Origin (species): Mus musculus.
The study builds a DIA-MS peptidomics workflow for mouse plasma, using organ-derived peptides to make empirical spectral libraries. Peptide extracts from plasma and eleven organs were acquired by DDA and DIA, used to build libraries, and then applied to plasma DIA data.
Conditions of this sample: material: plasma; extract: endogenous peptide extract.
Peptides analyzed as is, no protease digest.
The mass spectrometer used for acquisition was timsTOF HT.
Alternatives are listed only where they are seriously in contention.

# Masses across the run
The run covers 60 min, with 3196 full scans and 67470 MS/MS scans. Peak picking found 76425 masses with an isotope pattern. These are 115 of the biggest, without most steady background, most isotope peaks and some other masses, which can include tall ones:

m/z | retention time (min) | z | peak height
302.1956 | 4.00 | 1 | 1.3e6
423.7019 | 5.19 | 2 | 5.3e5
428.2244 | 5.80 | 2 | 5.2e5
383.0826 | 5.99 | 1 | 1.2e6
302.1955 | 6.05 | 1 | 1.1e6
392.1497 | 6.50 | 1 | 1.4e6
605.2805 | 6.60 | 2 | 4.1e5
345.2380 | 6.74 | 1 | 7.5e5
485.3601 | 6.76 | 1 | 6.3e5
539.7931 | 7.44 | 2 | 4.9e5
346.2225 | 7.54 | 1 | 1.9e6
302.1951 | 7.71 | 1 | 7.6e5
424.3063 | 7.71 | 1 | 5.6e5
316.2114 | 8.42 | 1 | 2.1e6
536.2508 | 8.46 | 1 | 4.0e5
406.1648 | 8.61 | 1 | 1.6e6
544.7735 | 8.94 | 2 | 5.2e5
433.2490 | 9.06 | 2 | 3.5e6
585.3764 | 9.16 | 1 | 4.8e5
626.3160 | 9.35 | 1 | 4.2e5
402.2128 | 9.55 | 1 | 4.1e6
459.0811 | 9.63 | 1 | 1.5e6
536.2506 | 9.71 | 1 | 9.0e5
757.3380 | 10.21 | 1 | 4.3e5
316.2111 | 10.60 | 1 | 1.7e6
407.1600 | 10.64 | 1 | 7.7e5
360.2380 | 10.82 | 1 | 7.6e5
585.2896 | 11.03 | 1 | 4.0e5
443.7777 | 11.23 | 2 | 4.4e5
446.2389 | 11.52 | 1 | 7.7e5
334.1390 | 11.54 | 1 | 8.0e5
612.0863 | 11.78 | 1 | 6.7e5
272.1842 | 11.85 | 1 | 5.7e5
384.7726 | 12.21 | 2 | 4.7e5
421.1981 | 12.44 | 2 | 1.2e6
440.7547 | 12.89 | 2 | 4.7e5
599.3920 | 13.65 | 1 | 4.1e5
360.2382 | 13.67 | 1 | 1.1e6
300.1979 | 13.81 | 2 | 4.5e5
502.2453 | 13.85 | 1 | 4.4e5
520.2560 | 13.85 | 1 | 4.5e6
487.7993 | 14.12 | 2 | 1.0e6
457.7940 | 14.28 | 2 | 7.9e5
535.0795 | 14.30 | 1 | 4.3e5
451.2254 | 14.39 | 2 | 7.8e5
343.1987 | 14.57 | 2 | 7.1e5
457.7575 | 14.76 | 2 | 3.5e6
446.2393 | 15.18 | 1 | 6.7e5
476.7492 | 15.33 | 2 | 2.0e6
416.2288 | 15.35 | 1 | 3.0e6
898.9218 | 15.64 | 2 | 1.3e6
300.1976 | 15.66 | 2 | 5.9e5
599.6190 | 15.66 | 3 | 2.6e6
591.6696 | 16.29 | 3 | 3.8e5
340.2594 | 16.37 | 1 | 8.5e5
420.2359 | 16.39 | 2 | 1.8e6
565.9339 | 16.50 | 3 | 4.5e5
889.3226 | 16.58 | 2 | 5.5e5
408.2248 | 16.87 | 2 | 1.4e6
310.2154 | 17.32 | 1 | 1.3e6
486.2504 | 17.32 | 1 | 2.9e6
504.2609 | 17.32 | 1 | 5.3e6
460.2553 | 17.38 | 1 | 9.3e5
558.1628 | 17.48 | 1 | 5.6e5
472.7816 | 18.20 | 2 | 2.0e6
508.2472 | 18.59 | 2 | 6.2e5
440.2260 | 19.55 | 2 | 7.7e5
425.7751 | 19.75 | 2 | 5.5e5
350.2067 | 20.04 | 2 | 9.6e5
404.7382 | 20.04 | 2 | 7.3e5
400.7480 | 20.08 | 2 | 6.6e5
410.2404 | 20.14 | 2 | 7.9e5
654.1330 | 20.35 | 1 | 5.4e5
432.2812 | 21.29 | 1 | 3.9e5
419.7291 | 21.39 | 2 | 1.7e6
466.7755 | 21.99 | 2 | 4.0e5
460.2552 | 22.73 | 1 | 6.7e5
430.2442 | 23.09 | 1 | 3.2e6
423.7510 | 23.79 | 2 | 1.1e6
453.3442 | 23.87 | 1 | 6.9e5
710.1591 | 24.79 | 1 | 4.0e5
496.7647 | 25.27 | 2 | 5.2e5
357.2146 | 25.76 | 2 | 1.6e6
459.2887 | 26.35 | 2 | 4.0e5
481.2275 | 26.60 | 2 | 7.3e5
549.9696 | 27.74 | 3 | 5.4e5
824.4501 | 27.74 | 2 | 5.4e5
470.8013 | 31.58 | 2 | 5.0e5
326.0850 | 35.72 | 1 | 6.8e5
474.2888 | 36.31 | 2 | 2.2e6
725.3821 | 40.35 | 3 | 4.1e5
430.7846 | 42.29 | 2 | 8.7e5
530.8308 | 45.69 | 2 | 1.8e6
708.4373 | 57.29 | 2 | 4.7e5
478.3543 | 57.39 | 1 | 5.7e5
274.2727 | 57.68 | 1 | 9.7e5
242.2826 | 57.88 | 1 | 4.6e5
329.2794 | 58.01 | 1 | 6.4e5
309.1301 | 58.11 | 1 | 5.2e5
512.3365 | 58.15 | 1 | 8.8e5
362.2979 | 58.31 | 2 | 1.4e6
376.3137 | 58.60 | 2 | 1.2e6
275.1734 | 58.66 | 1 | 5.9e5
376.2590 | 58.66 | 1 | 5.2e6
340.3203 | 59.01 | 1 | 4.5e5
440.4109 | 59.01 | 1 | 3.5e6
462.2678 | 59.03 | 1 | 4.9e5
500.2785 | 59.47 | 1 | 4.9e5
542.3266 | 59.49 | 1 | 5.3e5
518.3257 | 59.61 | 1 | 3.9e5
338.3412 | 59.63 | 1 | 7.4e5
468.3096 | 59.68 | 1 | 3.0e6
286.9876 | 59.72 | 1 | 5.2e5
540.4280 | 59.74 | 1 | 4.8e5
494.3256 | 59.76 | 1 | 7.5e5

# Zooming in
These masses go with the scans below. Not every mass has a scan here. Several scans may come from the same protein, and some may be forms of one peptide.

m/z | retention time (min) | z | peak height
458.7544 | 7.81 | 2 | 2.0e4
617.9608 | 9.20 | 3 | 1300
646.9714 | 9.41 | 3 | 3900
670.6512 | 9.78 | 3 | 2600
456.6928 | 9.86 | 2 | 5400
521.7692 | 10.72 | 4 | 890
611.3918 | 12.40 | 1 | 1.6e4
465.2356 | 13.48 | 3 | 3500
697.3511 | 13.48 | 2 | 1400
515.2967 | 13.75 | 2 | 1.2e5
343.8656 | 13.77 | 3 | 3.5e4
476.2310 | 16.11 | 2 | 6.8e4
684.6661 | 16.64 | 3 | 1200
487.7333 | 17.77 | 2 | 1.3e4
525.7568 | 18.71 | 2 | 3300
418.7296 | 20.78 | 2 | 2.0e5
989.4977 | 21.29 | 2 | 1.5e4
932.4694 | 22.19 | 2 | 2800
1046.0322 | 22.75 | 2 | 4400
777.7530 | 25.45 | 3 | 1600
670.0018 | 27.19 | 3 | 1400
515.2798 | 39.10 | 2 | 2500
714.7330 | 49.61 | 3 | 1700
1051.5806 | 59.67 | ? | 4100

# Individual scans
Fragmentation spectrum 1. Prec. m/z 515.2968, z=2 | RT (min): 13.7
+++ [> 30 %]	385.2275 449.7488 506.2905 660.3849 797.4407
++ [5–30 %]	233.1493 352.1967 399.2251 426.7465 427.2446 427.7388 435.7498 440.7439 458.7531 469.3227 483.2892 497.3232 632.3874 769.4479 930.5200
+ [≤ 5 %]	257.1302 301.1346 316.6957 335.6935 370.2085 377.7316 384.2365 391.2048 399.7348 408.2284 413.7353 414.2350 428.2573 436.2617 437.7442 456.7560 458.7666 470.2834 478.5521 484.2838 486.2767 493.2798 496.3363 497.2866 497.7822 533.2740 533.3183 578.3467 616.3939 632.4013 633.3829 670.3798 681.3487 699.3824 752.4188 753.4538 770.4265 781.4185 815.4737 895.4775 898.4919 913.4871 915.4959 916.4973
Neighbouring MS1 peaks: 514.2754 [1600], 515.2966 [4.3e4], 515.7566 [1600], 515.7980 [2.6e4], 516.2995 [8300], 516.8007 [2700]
Interpreted peaks:
233.1493 → y2
370.2085 → y3
533.2740 → y4
930.5200 → y8
384.2365 → b4
497.3232 → b5
660.3849 → b6
797.4407 → b7
399.2251 → b7 2+
898.4919 → b8
449.7488 → b8 2+
352.1967 → y3-H2O
913.4871 → y8-NH3
456.7560 → y8-H2O 2+
440.7439 → b8-H2O 2+
469.3227 → a5
632.3874 → a6
769.4479 → a7
506.2905 → precursor-H2O 2+
Leading candidate: VGARIYHTI (confidence 98%)
Protein: Microsomal glutathione S-transferase 1 (Mgst1, Q91VS7)

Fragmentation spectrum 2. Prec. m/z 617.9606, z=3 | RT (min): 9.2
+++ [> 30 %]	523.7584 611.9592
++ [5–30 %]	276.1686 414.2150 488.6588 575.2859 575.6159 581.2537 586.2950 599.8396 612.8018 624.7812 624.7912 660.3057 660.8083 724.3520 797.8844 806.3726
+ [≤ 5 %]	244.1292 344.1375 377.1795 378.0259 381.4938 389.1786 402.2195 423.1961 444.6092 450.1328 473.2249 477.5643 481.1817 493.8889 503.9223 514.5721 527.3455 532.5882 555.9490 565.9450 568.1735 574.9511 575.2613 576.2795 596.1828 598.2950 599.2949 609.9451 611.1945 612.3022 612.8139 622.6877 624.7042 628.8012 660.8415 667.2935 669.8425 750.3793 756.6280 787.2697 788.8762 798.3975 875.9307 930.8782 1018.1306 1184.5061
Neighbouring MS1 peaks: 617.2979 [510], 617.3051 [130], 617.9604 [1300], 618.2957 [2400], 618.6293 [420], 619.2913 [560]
Interpreted peaks:
523.7584 → y8 2+
624.7812 → y10 2+
660.3057 → y11 2+
724.3520 → y12 2+
797.8844 → y13 2+
806.3726 → b8
788.8762 → y13-H2O 2+
586.2950 → b6-H2O
667.2935 → b12-NH3 2+
611.9592 → precursor-H2O 3+
276.1686 → internal FK
660.8083 → y11 2+ isotope
Leading candidate: EGAFKASDQREMTPER (confidence 90%)
Protein: Extracellular matrix protein 1 (Ecm1, Q61508)

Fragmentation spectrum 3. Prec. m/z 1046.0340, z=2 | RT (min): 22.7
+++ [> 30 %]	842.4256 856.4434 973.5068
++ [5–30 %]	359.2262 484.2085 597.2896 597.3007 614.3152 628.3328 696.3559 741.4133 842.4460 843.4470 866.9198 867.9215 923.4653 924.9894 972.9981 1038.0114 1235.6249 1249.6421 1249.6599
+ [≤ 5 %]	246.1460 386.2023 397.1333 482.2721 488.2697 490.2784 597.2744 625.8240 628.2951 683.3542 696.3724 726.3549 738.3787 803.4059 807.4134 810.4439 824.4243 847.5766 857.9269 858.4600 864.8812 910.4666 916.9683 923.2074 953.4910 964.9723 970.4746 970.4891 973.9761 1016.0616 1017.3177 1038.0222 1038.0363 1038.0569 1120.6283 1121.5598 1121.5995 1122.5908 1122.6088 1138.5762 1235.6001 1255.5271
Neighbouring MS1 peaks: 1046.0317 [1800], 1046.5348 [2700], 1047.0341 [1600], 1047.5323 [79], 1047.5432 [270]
Interpreted peaks:
246.1460 → y2
359.2262 → y3
488.2697 → y4
842.4256 → y7
970.4891 → y8
1138.5762 → y10
1235.6249 → y11
628.3328 → b5
741.4133 → b6
856.4434 → b7
953.4910 → b8
1121.5995 → b10
1249.6421 → b11
866.9198 → b15 2+
923.4653 → b16 2+
972.9981 → b17 2+
824.4243 → y7-H2O
1121.5598 → y10-NH3
857.9269 → b15-H2O 2+
386.2023 → internal EQK
597.2896 → internal PQEEI
696.3559 → internal PQEEIV
973.5068 → b17 2+ isotope
1122.6088 → b10 isotope
Leading candidate: IEQKEIDPPAQPQEEIVQ (confidence 99%)
Protein: Extracellular matrix protein 1 (Ecm1, Q61508)

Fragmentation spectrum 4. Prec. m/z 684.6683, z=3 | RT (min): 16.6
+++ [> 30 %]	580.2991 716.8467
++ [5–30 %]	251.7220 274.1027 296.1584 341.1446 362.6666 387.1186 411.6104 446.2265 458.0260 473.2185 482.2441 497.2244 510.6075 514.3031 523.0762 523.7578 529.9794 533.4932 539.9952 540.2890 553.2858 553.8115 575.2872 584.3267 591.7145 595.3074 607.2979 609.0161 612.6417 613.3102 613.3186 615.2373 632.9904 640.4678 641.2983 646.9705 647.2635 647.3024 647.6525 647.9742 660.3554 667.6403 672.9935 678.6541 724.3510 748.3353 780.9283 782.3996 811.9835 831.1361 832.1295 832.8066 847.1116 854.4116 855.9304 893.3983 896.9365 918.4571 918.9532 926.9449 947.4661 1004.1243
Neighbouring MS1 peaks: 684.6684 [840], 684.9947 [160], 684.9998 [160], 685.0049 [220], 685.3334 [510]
Interpreted peaks:
514.3031 → y4
580.2991 → y9 2+
716.8467 → y12 2+
918.4571 → y16 2+
612.6417 → y16 3+
274.1027 → b3
893.3983 → b9
678.6541 → precursor-H2O 3+
Leading candidate: SEGAFKASDQREMTPERL (confidence 90%)
Protein: Extracellular matrix protein 1 (Ecm1, Q61508)

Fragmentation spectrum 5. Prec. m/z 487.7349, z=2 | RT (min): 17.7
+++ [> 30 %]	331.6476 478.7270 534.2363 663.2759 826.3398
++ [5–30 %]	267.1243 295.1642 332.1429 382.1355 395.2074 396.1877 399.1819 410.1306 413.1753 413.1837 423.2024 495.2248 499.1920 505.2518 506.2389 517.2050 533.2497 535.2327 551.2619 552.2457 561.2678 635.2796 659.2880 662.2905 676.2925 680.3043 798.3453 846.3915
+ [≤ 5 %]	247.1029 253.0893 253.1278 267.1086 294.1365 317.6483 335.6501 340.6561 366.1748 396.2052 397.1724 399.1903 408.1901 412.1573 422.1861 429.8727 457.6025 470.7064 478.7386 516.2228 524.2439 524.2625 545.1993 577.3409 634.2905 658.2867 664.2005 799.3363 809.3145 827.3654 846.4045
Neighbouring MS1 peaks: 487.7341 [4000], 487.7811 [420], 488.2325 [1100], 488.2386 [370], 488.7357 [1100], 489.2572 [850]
Interpreted peaks:
295.1642 → y2
561.2678 → y4
676.2925 → y5
846.4045 → y7
551.2619 → b5
680.3043 → b6
340.6561 → b6 2+
422.1861 → b7 2+
658.2867 → y5-H2O
396.1877 → b4-H2O
397.1724 → b4-NH3
533.2497 → b5-H2O
534.2363 → b5-NH3
267.1243 → b5-H2O 2+
662.2905 → b6-H2O
663.2759 → b6-NH3
331.6476 → b6-H2O 2+
332.1429 → b6-NH3 2+
826.3398 → b7-NH3
413.1837 → b7-H2O 2+
478.7270 → precursor-H2O 2+
267.1086 → internal HE
382.1355 → internal DHE
423.2024 → internal GIDH
495.2248 → internal IDHE
545.1993 → internal DHEY
Leading candidate: QGIDHEYL (confidence 99%)
Protein: Peroxisomal sarcosine oxidase (Pipox, Q9D826)

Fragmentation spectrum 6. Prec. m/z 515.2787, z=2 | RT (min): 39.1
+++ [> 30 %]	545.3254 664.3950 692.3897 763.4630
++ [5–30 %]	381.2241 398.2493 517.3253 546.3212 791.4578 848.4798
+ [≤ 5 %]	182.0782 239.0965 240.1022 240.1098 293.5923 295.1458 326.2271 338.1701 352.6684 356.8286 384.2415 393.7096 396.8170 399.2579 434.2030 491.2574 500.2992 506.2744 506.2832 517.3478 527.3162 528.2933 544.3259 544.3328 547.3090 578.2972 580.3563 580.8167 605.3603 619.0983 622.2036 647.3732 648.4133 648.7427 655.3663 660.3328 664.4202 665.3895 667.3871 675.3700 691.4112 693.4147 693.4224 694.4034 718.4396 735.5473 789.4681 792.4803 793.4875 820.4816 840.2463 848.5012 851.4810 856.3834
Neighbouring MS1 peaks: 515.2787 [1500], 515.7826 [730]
Interpreted peaks:
182.0782 → y1
338.1701 → y3
398.2493 → b4
545.3254 → b5
692.3897 → b6
791.4578 → b7
848.4798 → b8
381.2241 → b4-NH3
527.3162 → b5-H2O
528.2933 → b5-NH3
675.3700 → b6-NH3
517.3253 → a5
664.3950 → a6
763.4630 → a7
820.4816 → a8
506.2744 → precursor-H2O 2+
295.1458 → internal FF
Leading candidate: RGLAFFVGY (confidence 98%)
Protein: Microsomal glutathione S-transferase 1 (Mgst1, Q91VS7)

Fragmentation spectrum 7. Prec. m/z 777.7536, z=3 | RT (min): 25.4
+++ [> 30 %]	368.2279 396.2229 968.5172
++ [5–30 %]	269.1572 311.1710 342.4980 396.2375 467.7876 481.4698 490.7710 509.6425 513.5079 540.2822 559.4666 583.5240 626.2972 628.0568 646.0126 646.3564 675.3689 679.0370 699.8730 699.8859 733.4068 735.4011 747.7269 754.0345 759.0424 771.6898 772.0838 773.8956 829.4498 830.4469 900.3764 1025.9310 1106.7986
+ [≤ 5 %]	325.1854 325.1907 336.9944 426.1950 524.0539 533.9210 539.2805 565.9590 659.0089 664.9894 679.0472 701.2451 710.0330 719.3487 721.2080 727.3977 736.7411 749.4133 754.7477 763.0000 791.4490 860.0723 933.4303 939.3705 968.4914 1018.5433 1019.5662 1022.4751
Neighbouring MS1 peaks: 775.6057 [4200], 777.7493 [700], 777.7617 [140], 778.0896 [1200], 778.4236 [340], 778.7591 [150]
Interpreted peaks:
791.4490 → y14 2+
968.5172 → y17 2+
396.2229 → b5
829.4498 → b16 2+
368.2279 → a5
772.0838 → precursor-NH3 3+
325.1854 → internal VPQ
426.1950 → internal PQEA
539.2805 → internal PQEAI
Leading candidate: AGPAVPQEAIPLQKEQPPPQVH (confidence 60%)
Protein: Extracellular matrix protein 1 (Ecm1, Q61508), if the peptide is right

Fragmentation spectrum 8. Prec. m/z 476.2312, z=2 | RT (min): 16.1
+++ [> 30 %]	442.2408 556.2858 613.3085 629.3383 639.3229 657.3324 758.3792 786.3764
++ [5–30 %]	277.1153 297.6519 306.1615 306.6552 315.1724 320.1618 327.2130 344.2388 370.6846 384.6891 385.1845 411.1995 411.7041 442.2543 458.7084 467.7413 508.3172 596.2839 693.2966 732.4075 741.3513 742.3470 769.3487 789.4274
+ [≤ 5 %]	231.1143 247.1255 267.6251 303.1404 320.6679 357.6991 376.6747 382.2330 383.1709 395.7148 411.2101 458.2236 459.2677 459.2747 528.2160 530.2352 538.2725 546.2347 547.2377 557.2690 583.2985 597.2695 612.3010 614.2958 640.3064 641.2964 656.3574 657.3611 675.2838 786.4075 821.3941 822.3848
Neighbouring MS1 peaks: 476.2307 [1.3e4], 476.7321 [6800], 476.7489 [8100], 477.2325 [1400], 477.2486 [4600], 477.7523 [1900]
Interpreted peaks:
327.2130 → b3
442.2408 → b4
556.2858 → b5
657.3324 → b6
786.3764 → b7
277.1153 → y2-H2O
538.2725 → b5-H2O
639.3229 → b6-H2O
640.3064 → b6-NH3
320.1618 → b6-H2O 2+
769.3487 → b7-NH3
384.6891 → b7-H2O 2+
629.3383 → a6
758.3792 → a7
Leading candidate: RGLDNTEF (confidence 95%)
Protein: RNA-binding protein 4B (Rbm4b, Q8VE92) (or a close relative)

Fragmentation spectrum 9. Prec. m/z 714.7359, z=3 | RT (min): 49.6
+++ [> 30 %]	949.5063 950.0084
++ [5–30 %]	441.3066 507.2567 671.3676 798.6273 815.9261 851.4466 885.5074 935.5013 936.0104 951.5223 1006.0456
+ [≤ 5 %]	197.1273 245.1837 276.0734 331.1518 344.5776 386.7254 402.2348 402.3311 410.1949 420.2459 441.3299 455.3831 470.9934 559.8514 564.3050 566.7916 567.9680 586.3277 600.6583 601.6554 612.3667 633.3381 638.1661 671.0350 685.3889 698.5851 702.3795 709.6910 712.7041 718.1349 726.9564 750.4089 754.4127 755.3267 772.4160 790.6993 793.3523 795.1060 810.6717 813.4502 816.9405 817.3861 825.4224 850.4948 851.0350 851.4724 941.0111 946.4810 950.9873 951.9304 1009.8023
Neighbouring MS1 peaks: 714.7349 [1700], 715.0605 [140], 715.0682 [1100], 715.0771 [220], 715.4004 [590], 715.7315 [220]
Interpreted peaks:
245.1837 → y2
441.3066 → y4
402.2348 → b4
685.3889 → b7
772.4160 → b8
885.5074 → b9
750.4089 → b14 2+
815.9261 → b15 2+
851.4466 → b16 2+
949.5063 → b18 2+
1006.0456 → b19 2+
813.4502 → y15-H2O 2+
754.4127 → b8-H2O
950.0084 → b18 2+ isotope
Leading candidate: SVSKPSVSIPMVRMMAPVLI (confidence 99%)
Protein: CMRF35-like molecule 9 (Cd300lg, Q1ERP8)

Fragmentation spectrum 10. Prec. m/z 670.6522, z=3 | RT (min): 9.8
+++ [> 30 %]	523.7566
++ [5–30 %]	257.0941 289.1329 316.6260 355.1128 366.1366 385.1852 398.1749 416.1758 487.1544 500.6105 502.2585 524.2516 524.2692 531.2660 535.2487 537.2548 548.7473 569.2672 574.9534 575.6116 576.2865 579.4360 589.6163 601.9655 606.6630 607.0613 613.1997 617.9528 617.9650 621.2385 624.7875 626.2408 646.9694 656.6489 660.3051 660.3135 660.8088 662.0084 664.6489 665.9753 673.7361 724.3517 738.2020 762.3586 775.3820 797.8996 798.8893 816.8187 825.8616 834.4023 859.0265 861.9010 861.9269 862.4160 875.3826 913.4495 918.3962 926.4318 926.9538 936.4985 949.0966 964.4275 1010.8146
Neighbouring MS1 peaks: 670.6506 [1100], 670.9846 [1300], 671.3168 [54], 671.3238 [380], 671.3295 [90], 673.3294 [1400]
Compared with scan 2, this peptide measures about 158.07 Da heavier. Shared peaks include scan 2's y8 2+, y10 2+, y11 2+, y12 2+ and y13 2+. Moved by the same mass: scan 2's b8 to 964.4275 (b10 here).
Interpreted peaks:
502.2585 → y4
762.3586 → y6
523.7566 → y8 2+
624.7875 → y10 2+
660.3051 → y11 2+
724.3517 → y12 2+
797.8996 → y13 2+
861.9269 → y15 2+
926.4318 → y16 2+
617.9650 → y16 3+
646.9694 → y17 3+
416.1758 → b5
964.4275 → b10
398.1749 → b5-H2O
664.6489 → precursor-H2O 3+
Leading candidate: ASEGAFKASDQREMTPER (confidence 99%)
Protein: Extracellular matrix protein 1 (Ecm1, Q61508)

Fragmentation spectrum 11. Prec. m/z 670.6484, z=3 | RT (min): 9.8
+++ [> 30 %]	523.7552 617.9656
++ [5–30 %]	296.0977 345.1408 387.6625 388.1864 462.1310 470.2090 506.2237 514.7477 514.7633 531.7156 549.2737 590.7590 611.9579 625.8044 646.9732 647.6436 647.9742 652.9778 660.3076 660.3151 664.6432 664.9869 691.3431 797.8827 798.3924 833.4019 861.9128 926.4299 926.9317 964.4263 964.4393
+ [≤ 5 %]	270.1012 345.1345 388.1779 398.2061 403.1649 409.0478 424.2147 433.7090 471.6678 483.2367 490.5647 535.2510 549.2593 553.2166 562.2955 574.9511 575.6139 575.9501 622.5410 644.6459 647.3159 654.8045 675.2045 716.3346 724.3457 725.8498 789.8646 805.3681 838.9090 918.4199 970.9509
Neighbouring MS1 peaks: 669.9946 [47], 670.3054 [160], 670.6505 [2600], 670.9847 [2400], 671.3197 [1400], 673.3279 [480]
Same precursor as scan 10 and at about the same time. Shared peaks include that scan's b10, y8 2+, y11 2+, y12 2+, y13 2+, y15 2+, y16 2+ and y17 3+.
Interpreted peaks:
523.7552 → y8 2+
660.3076 → y11 2+
724.3457 → y12 2+
797.8827 → y13 2+
833.4019 → y14 2+
861.9128 → y15 2+
926.4299 → y16 2+
646.9732 → y17 3+
345.1408 → b4
691.3431 → b7
964.4393 → b10
805.3681 → b15 2+
918.4199 → b17 2+
514.7477 → y8-H2O 2+
664.6432 → precursor-H2O 3+
664.9869 → precursor-NH3 3+
926.9317 → y16 2+ isotope
Leading candidate: ASEGAFKASDQREMTPER (confidence 99%)
Protein: Extracellular matrix protein 1 (Ecm1, Q61508)

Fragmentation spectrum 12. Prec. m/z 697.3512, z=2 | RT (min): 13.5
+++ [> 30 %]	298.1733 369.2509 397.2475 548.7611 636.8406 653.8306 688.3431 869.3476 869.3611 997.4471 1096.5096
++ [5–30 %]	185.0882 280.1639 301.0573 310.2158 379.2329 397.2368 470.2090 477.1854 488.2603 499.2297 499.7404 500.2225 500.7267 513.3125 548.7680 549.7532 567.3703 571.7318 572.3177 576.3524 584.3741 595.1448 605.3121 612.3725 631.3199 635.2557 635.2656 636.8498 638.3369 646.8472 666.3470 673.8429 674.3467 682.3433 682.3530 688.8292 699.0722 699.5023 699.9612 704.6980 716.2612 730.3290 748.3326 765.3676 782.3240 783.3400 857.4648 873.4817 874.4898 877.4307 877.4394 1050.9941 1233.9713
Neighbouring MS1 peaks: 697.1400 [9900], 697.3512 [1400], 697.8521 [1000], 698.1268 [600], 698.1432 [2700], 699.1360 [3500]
Interpreted peaks:
635.2557 → y5
782.3240 → y6
869.3611 → y7
997.4471 → y8
499.2297 → y8 2+
1096.5096 → y9
548.7611 → y9 2+
605.3121 → y10 2+
653.8306 → y11 2+
298.1733 → b3
397.2475 → b4
612.3725 → b6
873.4817 → b8
572.3177 → b10 2+
636.8406 → b11 2+
280.1639 → b3-H2O
379.2329 → b4-H2O
369.2509 → a4
584.3741 → a6
688.3431 → precursor-H2O 2+
688.8292 → precursor-NH3 2+
Leading candidate: SPIVKSFNRNEC (confidence 99%)
Protein: Immunoglobulin kappa constant (Igkc, P01837)

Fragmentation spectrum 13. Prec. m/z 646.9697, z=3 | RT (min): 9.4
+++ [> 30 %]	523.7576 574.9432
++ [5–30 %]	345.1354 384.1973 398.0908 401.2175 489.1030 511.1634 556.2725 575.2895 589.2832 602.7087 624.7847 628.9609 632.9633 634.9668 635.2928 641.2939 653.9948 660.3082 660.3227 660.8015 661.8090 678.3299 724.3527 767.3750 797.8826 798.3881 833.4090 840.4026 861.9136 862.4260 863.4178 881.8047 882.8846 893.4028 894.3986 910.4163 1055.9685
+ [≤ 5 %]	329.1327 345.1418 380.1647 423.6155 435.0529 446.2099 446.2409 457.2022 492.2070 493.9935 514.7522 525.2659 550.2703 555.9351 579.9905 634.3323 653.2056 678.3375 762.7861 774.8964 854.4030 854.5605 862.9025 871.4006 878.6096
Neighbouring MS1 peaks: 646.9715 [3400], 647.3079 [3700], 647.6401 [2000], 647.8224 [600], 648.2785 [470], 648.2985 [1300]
Compared with scan 11, the neutral mass is about 71.04 Da lighter. The peaks in common include that scan's y8 2+, y11 2+, y12 2+, y13 2+, y14 2+ and y15 2+. Moved by the same mass, divided by the ion's charge: scan 11's b10 to 893.4028 (b9 here), b17 2+ to 882.8846 (b16 2+ here).
Interpreted peaks:
401.2175 → y3
523.7576 → y8 2+
624.7847 → y10 2+
660.3082 → y11 2+
724.3527 → y12 2+
797.8826 → y13 2+
833.4090 → y14 2+
861.9136 → y15 2+
574.9432 → y15 3+
345.1418 → b4
492.2070 → b5
893.4028 → b9
589.2832 → b11 2+
882.8846 → b16 2+
514.7522 → y8-H2O 2+
641.2939 → precursor-NH3 3+
798.3881 → y13 2+ isotope
Leading candidate: SEGAFKASDQREMTPER (confidence 99%)
Protein: Extracellular matrix protein 1 (Ecm1, Q61508)

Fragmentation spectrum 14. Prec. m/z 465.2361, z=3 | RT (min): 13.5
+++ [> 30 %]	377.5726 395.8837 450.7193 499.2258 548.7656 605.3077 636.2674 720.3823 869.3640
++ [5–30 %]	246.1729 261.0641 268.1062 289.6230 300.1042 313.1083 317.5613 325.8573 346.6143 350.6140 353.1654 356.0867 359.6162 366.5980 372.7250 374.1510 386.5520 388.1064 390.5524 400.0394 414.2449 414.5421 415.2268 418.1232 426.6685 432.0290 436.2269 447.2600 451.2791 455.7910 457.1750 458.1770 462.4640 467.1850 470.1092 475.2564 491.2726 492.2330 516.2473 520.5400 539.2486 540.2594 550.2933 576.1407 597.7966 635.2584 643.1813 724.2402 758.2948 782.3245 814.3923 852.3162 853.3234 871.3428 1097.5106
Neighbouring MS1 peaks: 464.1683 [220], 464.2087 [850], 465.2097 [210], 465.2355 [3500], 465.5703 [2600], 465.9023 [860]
Same neutral mass as scan 12, in a different charge state and at about the same time. Recurring here: that scan's y5, y6, y7, y8 2+, y9 2+ and y10 2+.
Interpreted peaks:
635.2584 → y5
782.3245 → y6
869.3640 → y7
499.2258 → y8 2+
548.7656 → y9 2+
605.3077 → y10 2+
436.2269 → y11 3+
426.6685 → y7-NH3 2+
540.2594 → y9-NH3 2+
Leading candidate: SPIVKSFNRNEC (confidence 99%)
Protein: Immunoglobulin kappa constant (Igkc, P01837)

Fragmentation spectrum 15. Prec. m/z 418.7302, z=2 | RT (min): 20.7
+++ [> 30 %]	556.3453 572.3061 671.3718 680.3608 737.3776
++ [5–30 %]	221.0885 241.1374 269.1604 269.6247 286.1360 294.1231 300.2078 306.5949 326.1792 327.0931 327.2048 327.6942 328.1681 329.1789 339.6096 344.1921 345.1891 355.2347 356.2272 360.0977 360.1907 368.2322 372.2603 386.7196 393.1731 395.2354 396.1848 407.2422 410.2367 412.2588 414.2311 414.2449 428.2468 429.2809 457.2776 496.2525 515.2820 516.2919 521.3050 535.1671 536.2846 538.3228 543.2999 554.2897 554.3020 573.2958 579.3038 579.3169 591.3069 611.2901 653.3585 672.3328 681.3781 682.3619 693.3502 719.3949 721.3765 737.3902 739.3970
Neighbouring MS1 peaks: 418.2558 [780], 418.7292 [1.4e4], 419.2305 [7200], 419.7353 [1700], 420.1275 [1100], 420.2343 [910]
Interpreted peaks:
579.3169 → y5
680.3608 → y6
737.3776 → y7
556.3453 → b6
671.3718 → b7
360.1907 → y7-H2O 2+
368.2322 → b4-H2O
653.3585 → b7-H2O
344.1921 → internal GTKG
414.2311 → internal KGLD
Leading candidate: VGTKGLDF (confidence 98%)
Protein: Dynactin subunit 2 (Dctn2, Q99KJ8)

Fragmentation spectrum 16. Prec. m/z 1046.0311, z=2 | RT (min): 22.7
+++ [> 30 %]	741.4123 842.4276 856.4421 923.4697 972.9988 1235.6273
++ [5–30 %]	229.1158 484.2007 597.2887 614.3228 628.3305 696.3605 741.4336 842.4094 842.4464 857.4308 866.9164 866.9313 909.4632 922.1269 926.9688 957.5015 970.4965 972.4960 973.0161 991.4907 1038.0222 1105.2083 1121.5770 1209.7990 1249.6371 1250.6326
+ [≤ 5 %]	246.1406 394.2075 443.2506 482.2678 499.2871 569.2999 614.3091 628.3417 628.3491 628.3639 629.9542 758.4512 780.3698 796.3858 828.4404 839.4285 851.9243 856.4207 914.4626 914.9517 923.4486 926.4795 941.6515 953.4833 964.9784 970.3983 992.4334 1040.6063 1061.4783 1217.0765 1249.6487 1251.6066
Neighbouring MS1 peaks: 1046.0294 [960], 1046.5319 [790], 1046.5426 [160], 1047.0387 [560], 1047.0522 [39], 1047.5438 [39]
Same precursor as scan 3 and at about the same time. The peaks in common include scan 3's b11, b15 2+, b16 2+, b17 2+, y2, y7, y8 and y11.
Interpreted peaks:
246.1406 → y2
842.4276 → y7
970.4965 → y8
1235.6273 → y11
499.2871 → b4
628.3305 → b5
741.4123 → b6
856.4421 → b7
953.4833 → b8
1121.5770 → b10
1249.6371 → b11
866.9164 → b15 2+
923.4697 → b16 2+
972.9988 → b17 2+
229.1158 → y2-NH3
851.9243 → y15-H2O 2+
482.2678 → b4-NH3
839.4285 → b7-NH3
914.4626 → b16-H2O 2+
914.9517 → b16-NH3 2+
828.4404 → a7
394.2075 → internal PPAQ
484.2007 → internal PQEE
597.2887 → internal PQEEI
696.3605 → internal PQEEIV
1250.6326 → b11 isotope
Leading candidate: IEQKEIDPPAQPQEEIVQ (confidence 99%)
Protein: Extracellular matrix protein 1 (Ecm1, Q61508)

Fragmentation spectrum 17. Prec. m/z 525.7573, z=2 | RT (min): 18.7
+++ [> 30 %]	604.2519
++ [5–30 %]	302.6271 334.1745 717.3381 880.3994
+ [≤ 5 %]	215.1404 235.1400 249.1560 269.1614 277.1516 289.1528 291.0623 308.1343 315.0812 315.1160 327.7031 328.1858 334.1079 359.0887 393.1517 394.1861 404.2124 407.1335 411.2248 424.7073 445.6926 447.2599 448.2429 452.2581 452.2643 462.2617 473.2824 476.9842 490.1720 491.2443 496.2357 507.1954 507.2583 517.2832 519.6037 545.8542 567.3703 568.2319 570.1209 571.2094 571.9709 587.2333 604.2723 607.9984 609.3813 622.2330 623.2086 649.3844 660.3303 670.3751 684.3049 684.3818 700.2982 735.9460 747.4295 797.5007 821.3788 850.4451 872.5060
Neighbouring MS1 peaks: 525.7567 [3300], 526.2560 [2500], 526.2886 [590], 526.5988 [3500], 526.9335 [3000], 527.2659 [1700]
Interpreted peaks:
393.1517 → y3
507.1954 → y4
604.2519 → y5
302.6271 → y5 2+
717.3381 → y6
880.3994 → y7
334.1745 → b3
447.2599 → b4
490.1720 → y4-NH3
587.2333 → y5-NH3
700.2982 → y6-NH3
277.1516 → internal YL
Leading candidate: AVYLPNCDR (confidence 95%)
Protein: Insulin-like growth factor-binding protein 5 (Igfbp5, Q07079)

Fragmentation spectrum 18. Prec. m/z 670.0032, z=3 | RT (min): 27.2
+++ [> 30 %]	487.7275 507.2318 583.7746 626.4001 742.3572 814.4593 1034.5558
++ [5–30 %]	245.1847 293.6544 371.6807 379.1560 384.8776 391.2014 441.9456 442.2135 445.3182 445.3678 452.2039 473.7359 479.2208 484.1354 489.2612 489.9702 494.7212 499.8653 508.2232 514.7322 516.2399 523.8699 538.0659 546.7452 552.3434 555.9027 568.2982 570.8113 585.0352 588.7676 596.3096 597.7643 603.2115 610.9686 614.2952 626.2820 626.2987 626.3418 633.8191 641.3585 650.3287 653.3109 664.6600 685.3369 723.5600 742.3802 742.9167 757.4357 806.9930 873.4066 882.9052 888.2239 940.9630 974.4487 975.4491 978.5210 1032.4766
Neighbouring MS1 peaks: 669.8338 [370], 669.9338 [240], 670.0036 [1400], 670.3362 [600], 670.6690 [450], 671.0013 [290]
Interpreted peaks:
245.1847 → y2
626.4001 → y5
757.4357 → y6
814.4593 → y7
489.2612 → y8 2+
1034.5558 → y9
568.2982 → y10 2+
633.8191 → y11 2+
614.2952 → b6
685.3369 → b7
742.3572 → b8
371.6807 → b8 2+
873.4066 → b9
974.4487 → b10
487.7275 → b10 2+
516.2399 → b11 2+
597.7643 → b12 2+
626.2820 → b13 2+
479.2208 → b10-NH3 2+
507.2318 → b11-H2O 2+
588.7676 → b12-H2O 2+
975.4491 → b10 isotope
Leading candidate: NRGASQAGMTGYGMPRQIL (confidence 99%)
Protein: Transgelin-2 (Tagln2, Q9WVA4)

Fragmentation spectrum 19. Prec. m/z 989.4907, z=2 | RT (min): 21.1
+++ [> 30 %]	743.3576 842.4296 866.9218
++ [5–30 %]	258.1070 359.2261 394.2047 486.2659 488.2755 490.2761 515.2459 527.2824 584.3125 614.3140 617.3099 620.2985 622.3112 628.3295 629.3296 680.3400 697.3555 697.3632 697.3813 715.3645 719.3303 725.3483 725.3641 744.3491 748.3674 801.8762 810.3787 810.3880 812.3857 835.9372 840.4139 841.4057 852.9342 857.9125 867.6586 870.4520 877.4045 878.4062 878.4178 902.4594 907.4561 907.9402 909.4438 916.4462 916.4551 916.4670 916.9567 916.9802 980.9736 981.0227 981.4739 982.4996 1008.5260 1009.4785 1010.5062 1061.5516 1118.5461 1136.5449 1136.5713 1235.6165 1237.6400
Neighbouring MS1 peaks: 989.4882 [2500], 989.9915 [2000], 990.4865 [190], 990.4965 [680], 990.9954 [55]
Relative to scan 16, this peptide measures about 113.08 Da lighter. Recurring here: scan 16's y7 and y11. Moved by the same mass: that scan's b5 to 515.2459 (b4 here), b6 to 628.3295 (b5 here), b7 to 743.3576 (b6 here), b8 to 840.4139 (b7 here), b11 to 1136.5713 (b10 here).
Interpreted peaks:
359.2261 → y3
488.2755 → y4
617.3099 → y5
842.4296 → y7
1235.6165 → y11
258.1070 → b2
515.2459 → b4
628.3295 → b5
743.3576 → b6
840.4139 → b7
1136.5713 → b10
810.3787 → b14 2+
866.9218 → b15 2+
916.4551 → b16 2+
725.3483 → b6-H2O
1118.5461 → b10-H2O
801.8762 → b14-NH3 2+
857.9125 → b15-H2O 2+
907.4561 → b16-H2O 2+
907.9402 → b16-NH3 2+
715.3645 → a6
980.9736 → precursor-NH3 2+
394.2047 → internal PPAQ
916.9567 → b16 2+ isotope
981.4739 → precursor-NH3 2+ isotope
Leading candidate: EQKEIDPPAQPQEEIVQ (confidence 99%)
Protein: Extracellular matrix protein 1 (Ecm1, Q61508)

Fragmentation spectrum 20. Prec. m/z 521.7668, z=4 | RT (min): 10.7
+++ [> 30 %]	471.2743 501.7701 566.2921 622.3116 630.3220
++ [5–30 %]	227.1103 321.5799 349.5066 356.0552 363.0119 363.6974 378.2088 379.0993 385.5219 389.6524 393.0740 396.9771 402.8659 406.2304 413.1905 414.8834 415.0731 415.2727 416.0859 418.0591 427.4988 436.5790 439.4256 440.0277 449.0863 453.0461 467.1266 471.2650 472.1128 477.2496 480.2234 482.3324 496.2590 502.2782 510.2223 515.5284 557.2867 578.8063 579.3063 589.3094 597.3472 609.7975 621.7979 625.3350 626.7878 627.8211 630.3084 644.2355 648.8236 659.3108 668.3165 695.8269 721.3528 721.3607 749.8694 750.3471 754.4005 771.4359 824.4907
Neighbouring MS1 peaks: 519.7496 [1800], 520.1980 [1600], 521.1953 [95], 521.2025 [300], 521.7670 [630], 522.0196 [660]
Interpreted peaks:
501.7701 → y8 2+
566.2921 → y9 2+
630.3220 → y10 2+
471.2650 → b5
625.3350 → b7
477.2496 → b10 2+
378.2088 → y6-NH3 2+
557.2867 → y9-H2O 2+
621.7979 → y10-NH3 2+
721.3528 → y12-H2O 2+
749.8694 → y13-H2O 2+
750.3471 → y13-NH3 2+
597.3472 → a7
Leading candidate: VRSAGPGEAQETEELARRQ (confidence 90%)
Protein: Cadherin EGF LAG seven-pass G-type receptor 2 (Celsr2, Q9R0M0)

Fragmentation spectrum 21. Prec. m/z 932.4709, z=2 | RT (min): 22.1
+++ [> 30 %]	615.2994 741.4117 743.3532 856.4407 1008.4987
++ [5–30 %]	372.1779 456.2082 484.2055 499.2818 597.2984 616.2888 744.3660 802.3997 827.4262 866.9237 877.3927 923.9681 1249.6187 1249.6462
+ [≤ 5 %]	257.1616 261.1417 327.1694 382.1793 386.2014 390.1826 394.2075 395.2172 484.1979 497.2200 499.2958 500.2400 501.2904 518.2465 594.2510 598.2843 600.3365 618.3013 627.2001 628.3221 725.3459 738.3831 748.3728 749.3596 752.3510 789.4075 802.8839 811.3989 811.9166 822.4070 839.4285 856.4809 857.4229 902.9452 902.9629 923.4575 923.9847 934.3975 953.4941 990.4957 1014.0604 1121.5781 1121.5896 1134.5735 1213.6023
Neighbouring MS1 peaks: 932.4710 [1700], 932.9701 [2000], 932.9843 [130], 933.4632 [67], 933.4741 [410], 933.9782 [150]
Compared with scan 16, this peptide measures about 227.12 Da lighter. Shared peaks include that scan's b4, b5, b6, b7, b8, b10, b11 and b15 2+. Shifted by that mass: that scan's y7 to 615.2994 (y5 here), y11 to 1008.4987 (y9 here).
Interpreted peaks:
261.1417 → y2
390.1826 → y3
518.2465 → y4
615.2994 → y5
743.3532 → y6
1008.4987 → y9
811.3989 → y14 2+
499.2818 → b4
628.3221 → b5
741.4117 → b6
856.4407 → b7
953.4941 → b8
1121.5781 → b10
1249.6462 → b11
802.3997 → b14 2+
866.9237 → b15 2+
372.1779 → y3-H2O
500.2400 → y4-H2O
597.2984 → y5-H2O
725.3459 → y6-H2O
990.4957 → y9-H2O
738.3831 → y13-H2O 2+
802.8839 → y14-NH3 2+
839.4285 → b7-NH3
600.3365 → a5
923.4575 → precursor-H2O 2+
923.9681 → precursor-NH3 2+
257.1616 → internal QK
386.2014 → internal EQK
394.2075 → internal PPAQ
484.2055 → internal PQEE
Leading candidate: IEQKEIDPPAQPQEEI (confidence 99%)
Protein: Extracellular matrix protein 1 (Ecm1, Q61508)

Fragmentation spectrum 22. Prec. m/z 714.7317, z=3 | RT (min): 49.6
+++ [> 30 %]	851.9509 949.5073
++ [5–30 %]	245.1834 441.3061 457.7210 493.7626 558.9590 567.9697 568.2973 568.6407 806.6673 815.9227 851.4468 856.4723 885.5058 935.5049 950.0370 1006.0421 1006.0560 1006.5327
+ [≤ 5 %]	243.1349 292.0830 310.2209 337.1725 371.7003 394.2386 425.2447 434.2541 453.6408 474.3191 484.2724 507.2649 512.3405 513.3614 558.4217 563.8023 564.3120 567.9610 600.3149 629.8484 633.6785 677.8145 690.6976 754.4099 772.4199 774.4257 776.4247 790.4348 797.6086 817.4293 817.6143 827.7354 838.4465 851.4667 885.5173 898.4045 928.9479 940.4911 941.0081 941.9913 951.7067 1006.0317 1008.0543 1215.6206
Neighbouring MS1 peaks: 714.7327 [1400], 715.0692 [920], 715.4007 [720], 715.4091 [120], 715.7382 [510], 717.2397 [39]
The same precursor as scan 9 and at about the same time. Recurring here: scan 9's b8, b9, b15 2+, b16 2+, b18 2+, b19 2+, y2 and y4.
Interpreted peaks:
245.1834 → y2
441.3061 → y4
512.3405 → y5
774.4257 → y7
772.4199 → b8
885.5058 → b9
815.9227 → b15 2+
851.4468 → b16 2+
949.5073 → b18 2+
1006.0421 → b19 2+
754.4099 → b8-H2O
434.2541 → b9-H2O 2+
940.4911 → b18-H2O 2+
941.0081 → b18-NH3 2+
484.2724 → internal PMVR
Leading candidate: SVSKPSVSIPMVRMMAPVLI (confidence 90%)
Protein: CMRF35-like molecule 9 (Cd300lg, Q1ERP8)

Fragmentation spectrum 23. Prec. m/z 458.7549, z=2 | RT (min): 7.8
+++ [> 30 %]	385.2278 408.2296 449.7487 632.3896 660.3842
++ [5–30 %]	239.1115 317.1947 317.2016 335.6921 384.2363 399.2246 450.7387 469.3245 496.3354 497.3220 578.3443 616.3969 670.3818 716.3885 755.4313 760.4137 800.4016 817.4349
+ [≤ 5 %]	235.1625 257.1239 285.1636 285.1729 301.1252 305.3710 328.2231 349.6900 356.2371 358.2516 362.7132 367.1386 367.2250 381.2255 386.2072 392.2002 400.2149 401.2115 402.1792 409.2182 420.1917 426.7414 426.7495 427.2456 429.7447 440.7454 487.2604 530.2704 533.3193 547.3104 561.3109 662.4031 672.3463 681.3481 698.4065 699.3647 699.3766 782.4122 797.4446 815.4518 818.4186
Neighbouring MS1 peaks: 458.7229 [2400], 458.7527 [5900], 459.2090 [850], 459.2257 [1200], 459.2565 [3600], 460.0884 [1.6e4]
Against scan 1, this peptide measures about 113.08 Da lighter. Recurring here: scan 1's b4, b5, b6, b7 and b7 2+. Shifted by that mass: scan 1's y3 to 257.1239 (y2 here), y4 to 420.1917 (y3 here), y8 to 817.4349 (y7 here).
Interpreted peaks:
257.1239 → y2
420.1917 → y3
760.4137 → y6
817.4349 → y7
409.2182 → y7 2+
384.2363 → b4
497.3220 → b5
660.3842 → b6
797.4446 → b7
399.2246 → b7 2+
239.1115 → y2-H2O
402.1792 → y3-H2O
672.3463 → y5-NH3
800.4016 → y7-NH3
400.2149 → y7-H2O 2+
469.3245 → a5
632.3896 → a6
449.7487 → precursor-H2O 2+
Leading candidate: VGARIYHT (confidence 95%)
Protein: Microsomal glutathione S-transferase 1 (Mgst1, Q91VS7)

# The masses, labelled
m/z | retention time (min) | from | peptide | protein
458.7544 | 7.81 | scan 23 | VGARIYHT | Mgst1
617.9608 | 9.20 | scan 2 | EGAFKASDQREMTPER | Ecm1
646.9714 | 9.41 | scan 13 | SEGAFKASDQREMTPER | Ecm1
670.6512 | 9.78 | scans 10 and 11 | ASEGAFKASDQREMTPER | Ecm1
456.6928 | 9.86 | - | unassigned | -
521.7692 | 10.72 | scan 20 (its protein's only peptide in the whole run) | VRSAGPGEAQETEELARRQ | Celsr2 (rests on one peptide)
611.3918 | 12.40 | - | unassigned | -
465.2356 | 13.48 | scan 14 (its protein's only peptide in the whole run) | SPIVKSFNRNEC | Igkc (rests on one peptide)
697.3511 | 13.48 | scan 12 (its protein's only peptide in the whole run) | SPIVKSFNRNEC | Igkc (rests on one peptide)
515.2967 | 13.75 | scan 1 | VGARIYHTI | Mgst1
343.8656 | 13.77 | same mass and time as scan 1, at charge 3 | VGARIYHTI | Mgst1
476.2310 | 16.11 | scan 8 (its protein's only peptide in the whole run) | RGLDNTEF | Rbm4b (or a close relative) (rests on one peptide)
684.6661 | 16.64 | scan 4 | SEGAFKASDQREMTPERL | Ecm1
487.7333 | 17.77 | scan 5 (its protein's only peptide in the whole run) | QGIDHEYL | Pipox (rests on one peptide)
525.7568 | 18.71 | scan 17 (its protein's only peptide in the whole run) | AVYLPNCDR | Igfbp5 (rests on one peptide)
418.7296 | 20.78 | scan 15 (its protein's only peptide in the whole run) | VGTKGLDF | Dctn2 (rests on one peptide)
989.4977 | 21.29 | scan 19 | EQKEIDPPAQPQEEIVQ | Ecm1
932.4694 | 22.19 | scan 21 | IEQKEIDPPAQPQEEI | Ecm1
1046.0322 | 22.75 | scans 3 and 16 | IEQKEIDPPAQPQEEIVQ | Ecm1
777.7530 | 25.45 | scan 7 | AGPAVPQEAIPLQKEQPPPQVH (uncertain) | Ecm1, if the peptide is right
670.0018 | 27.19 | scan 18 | NRGASQAGMTGYGMPRQIL | Tagln2
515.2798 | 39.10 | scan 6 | RGLAFFVGY | Mgst1
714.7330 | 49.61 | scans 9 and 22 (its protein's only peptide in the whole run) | SVSKPSVSIPMVRMMAPVLI | Cd300lg (rests on one peptide)
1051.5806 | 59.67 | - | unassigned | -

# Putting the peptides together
- Scans 1, 6 and 23: 3 peptides of Microsomal glutathione S-transferase 1 (Mgst1, Q91VS7). These scans cover residues 111-119 and 130-138 of its 155 residues.
- Scans 2, 3, 4, 10, 11, 13, 16, 19 and 21: 7 peptides of Extracellular matrix protein 1 (Ecm1, Q61508). These scans cover residues 20-38 and 129-146 of its 559 residues. Scan 7 may belong here too.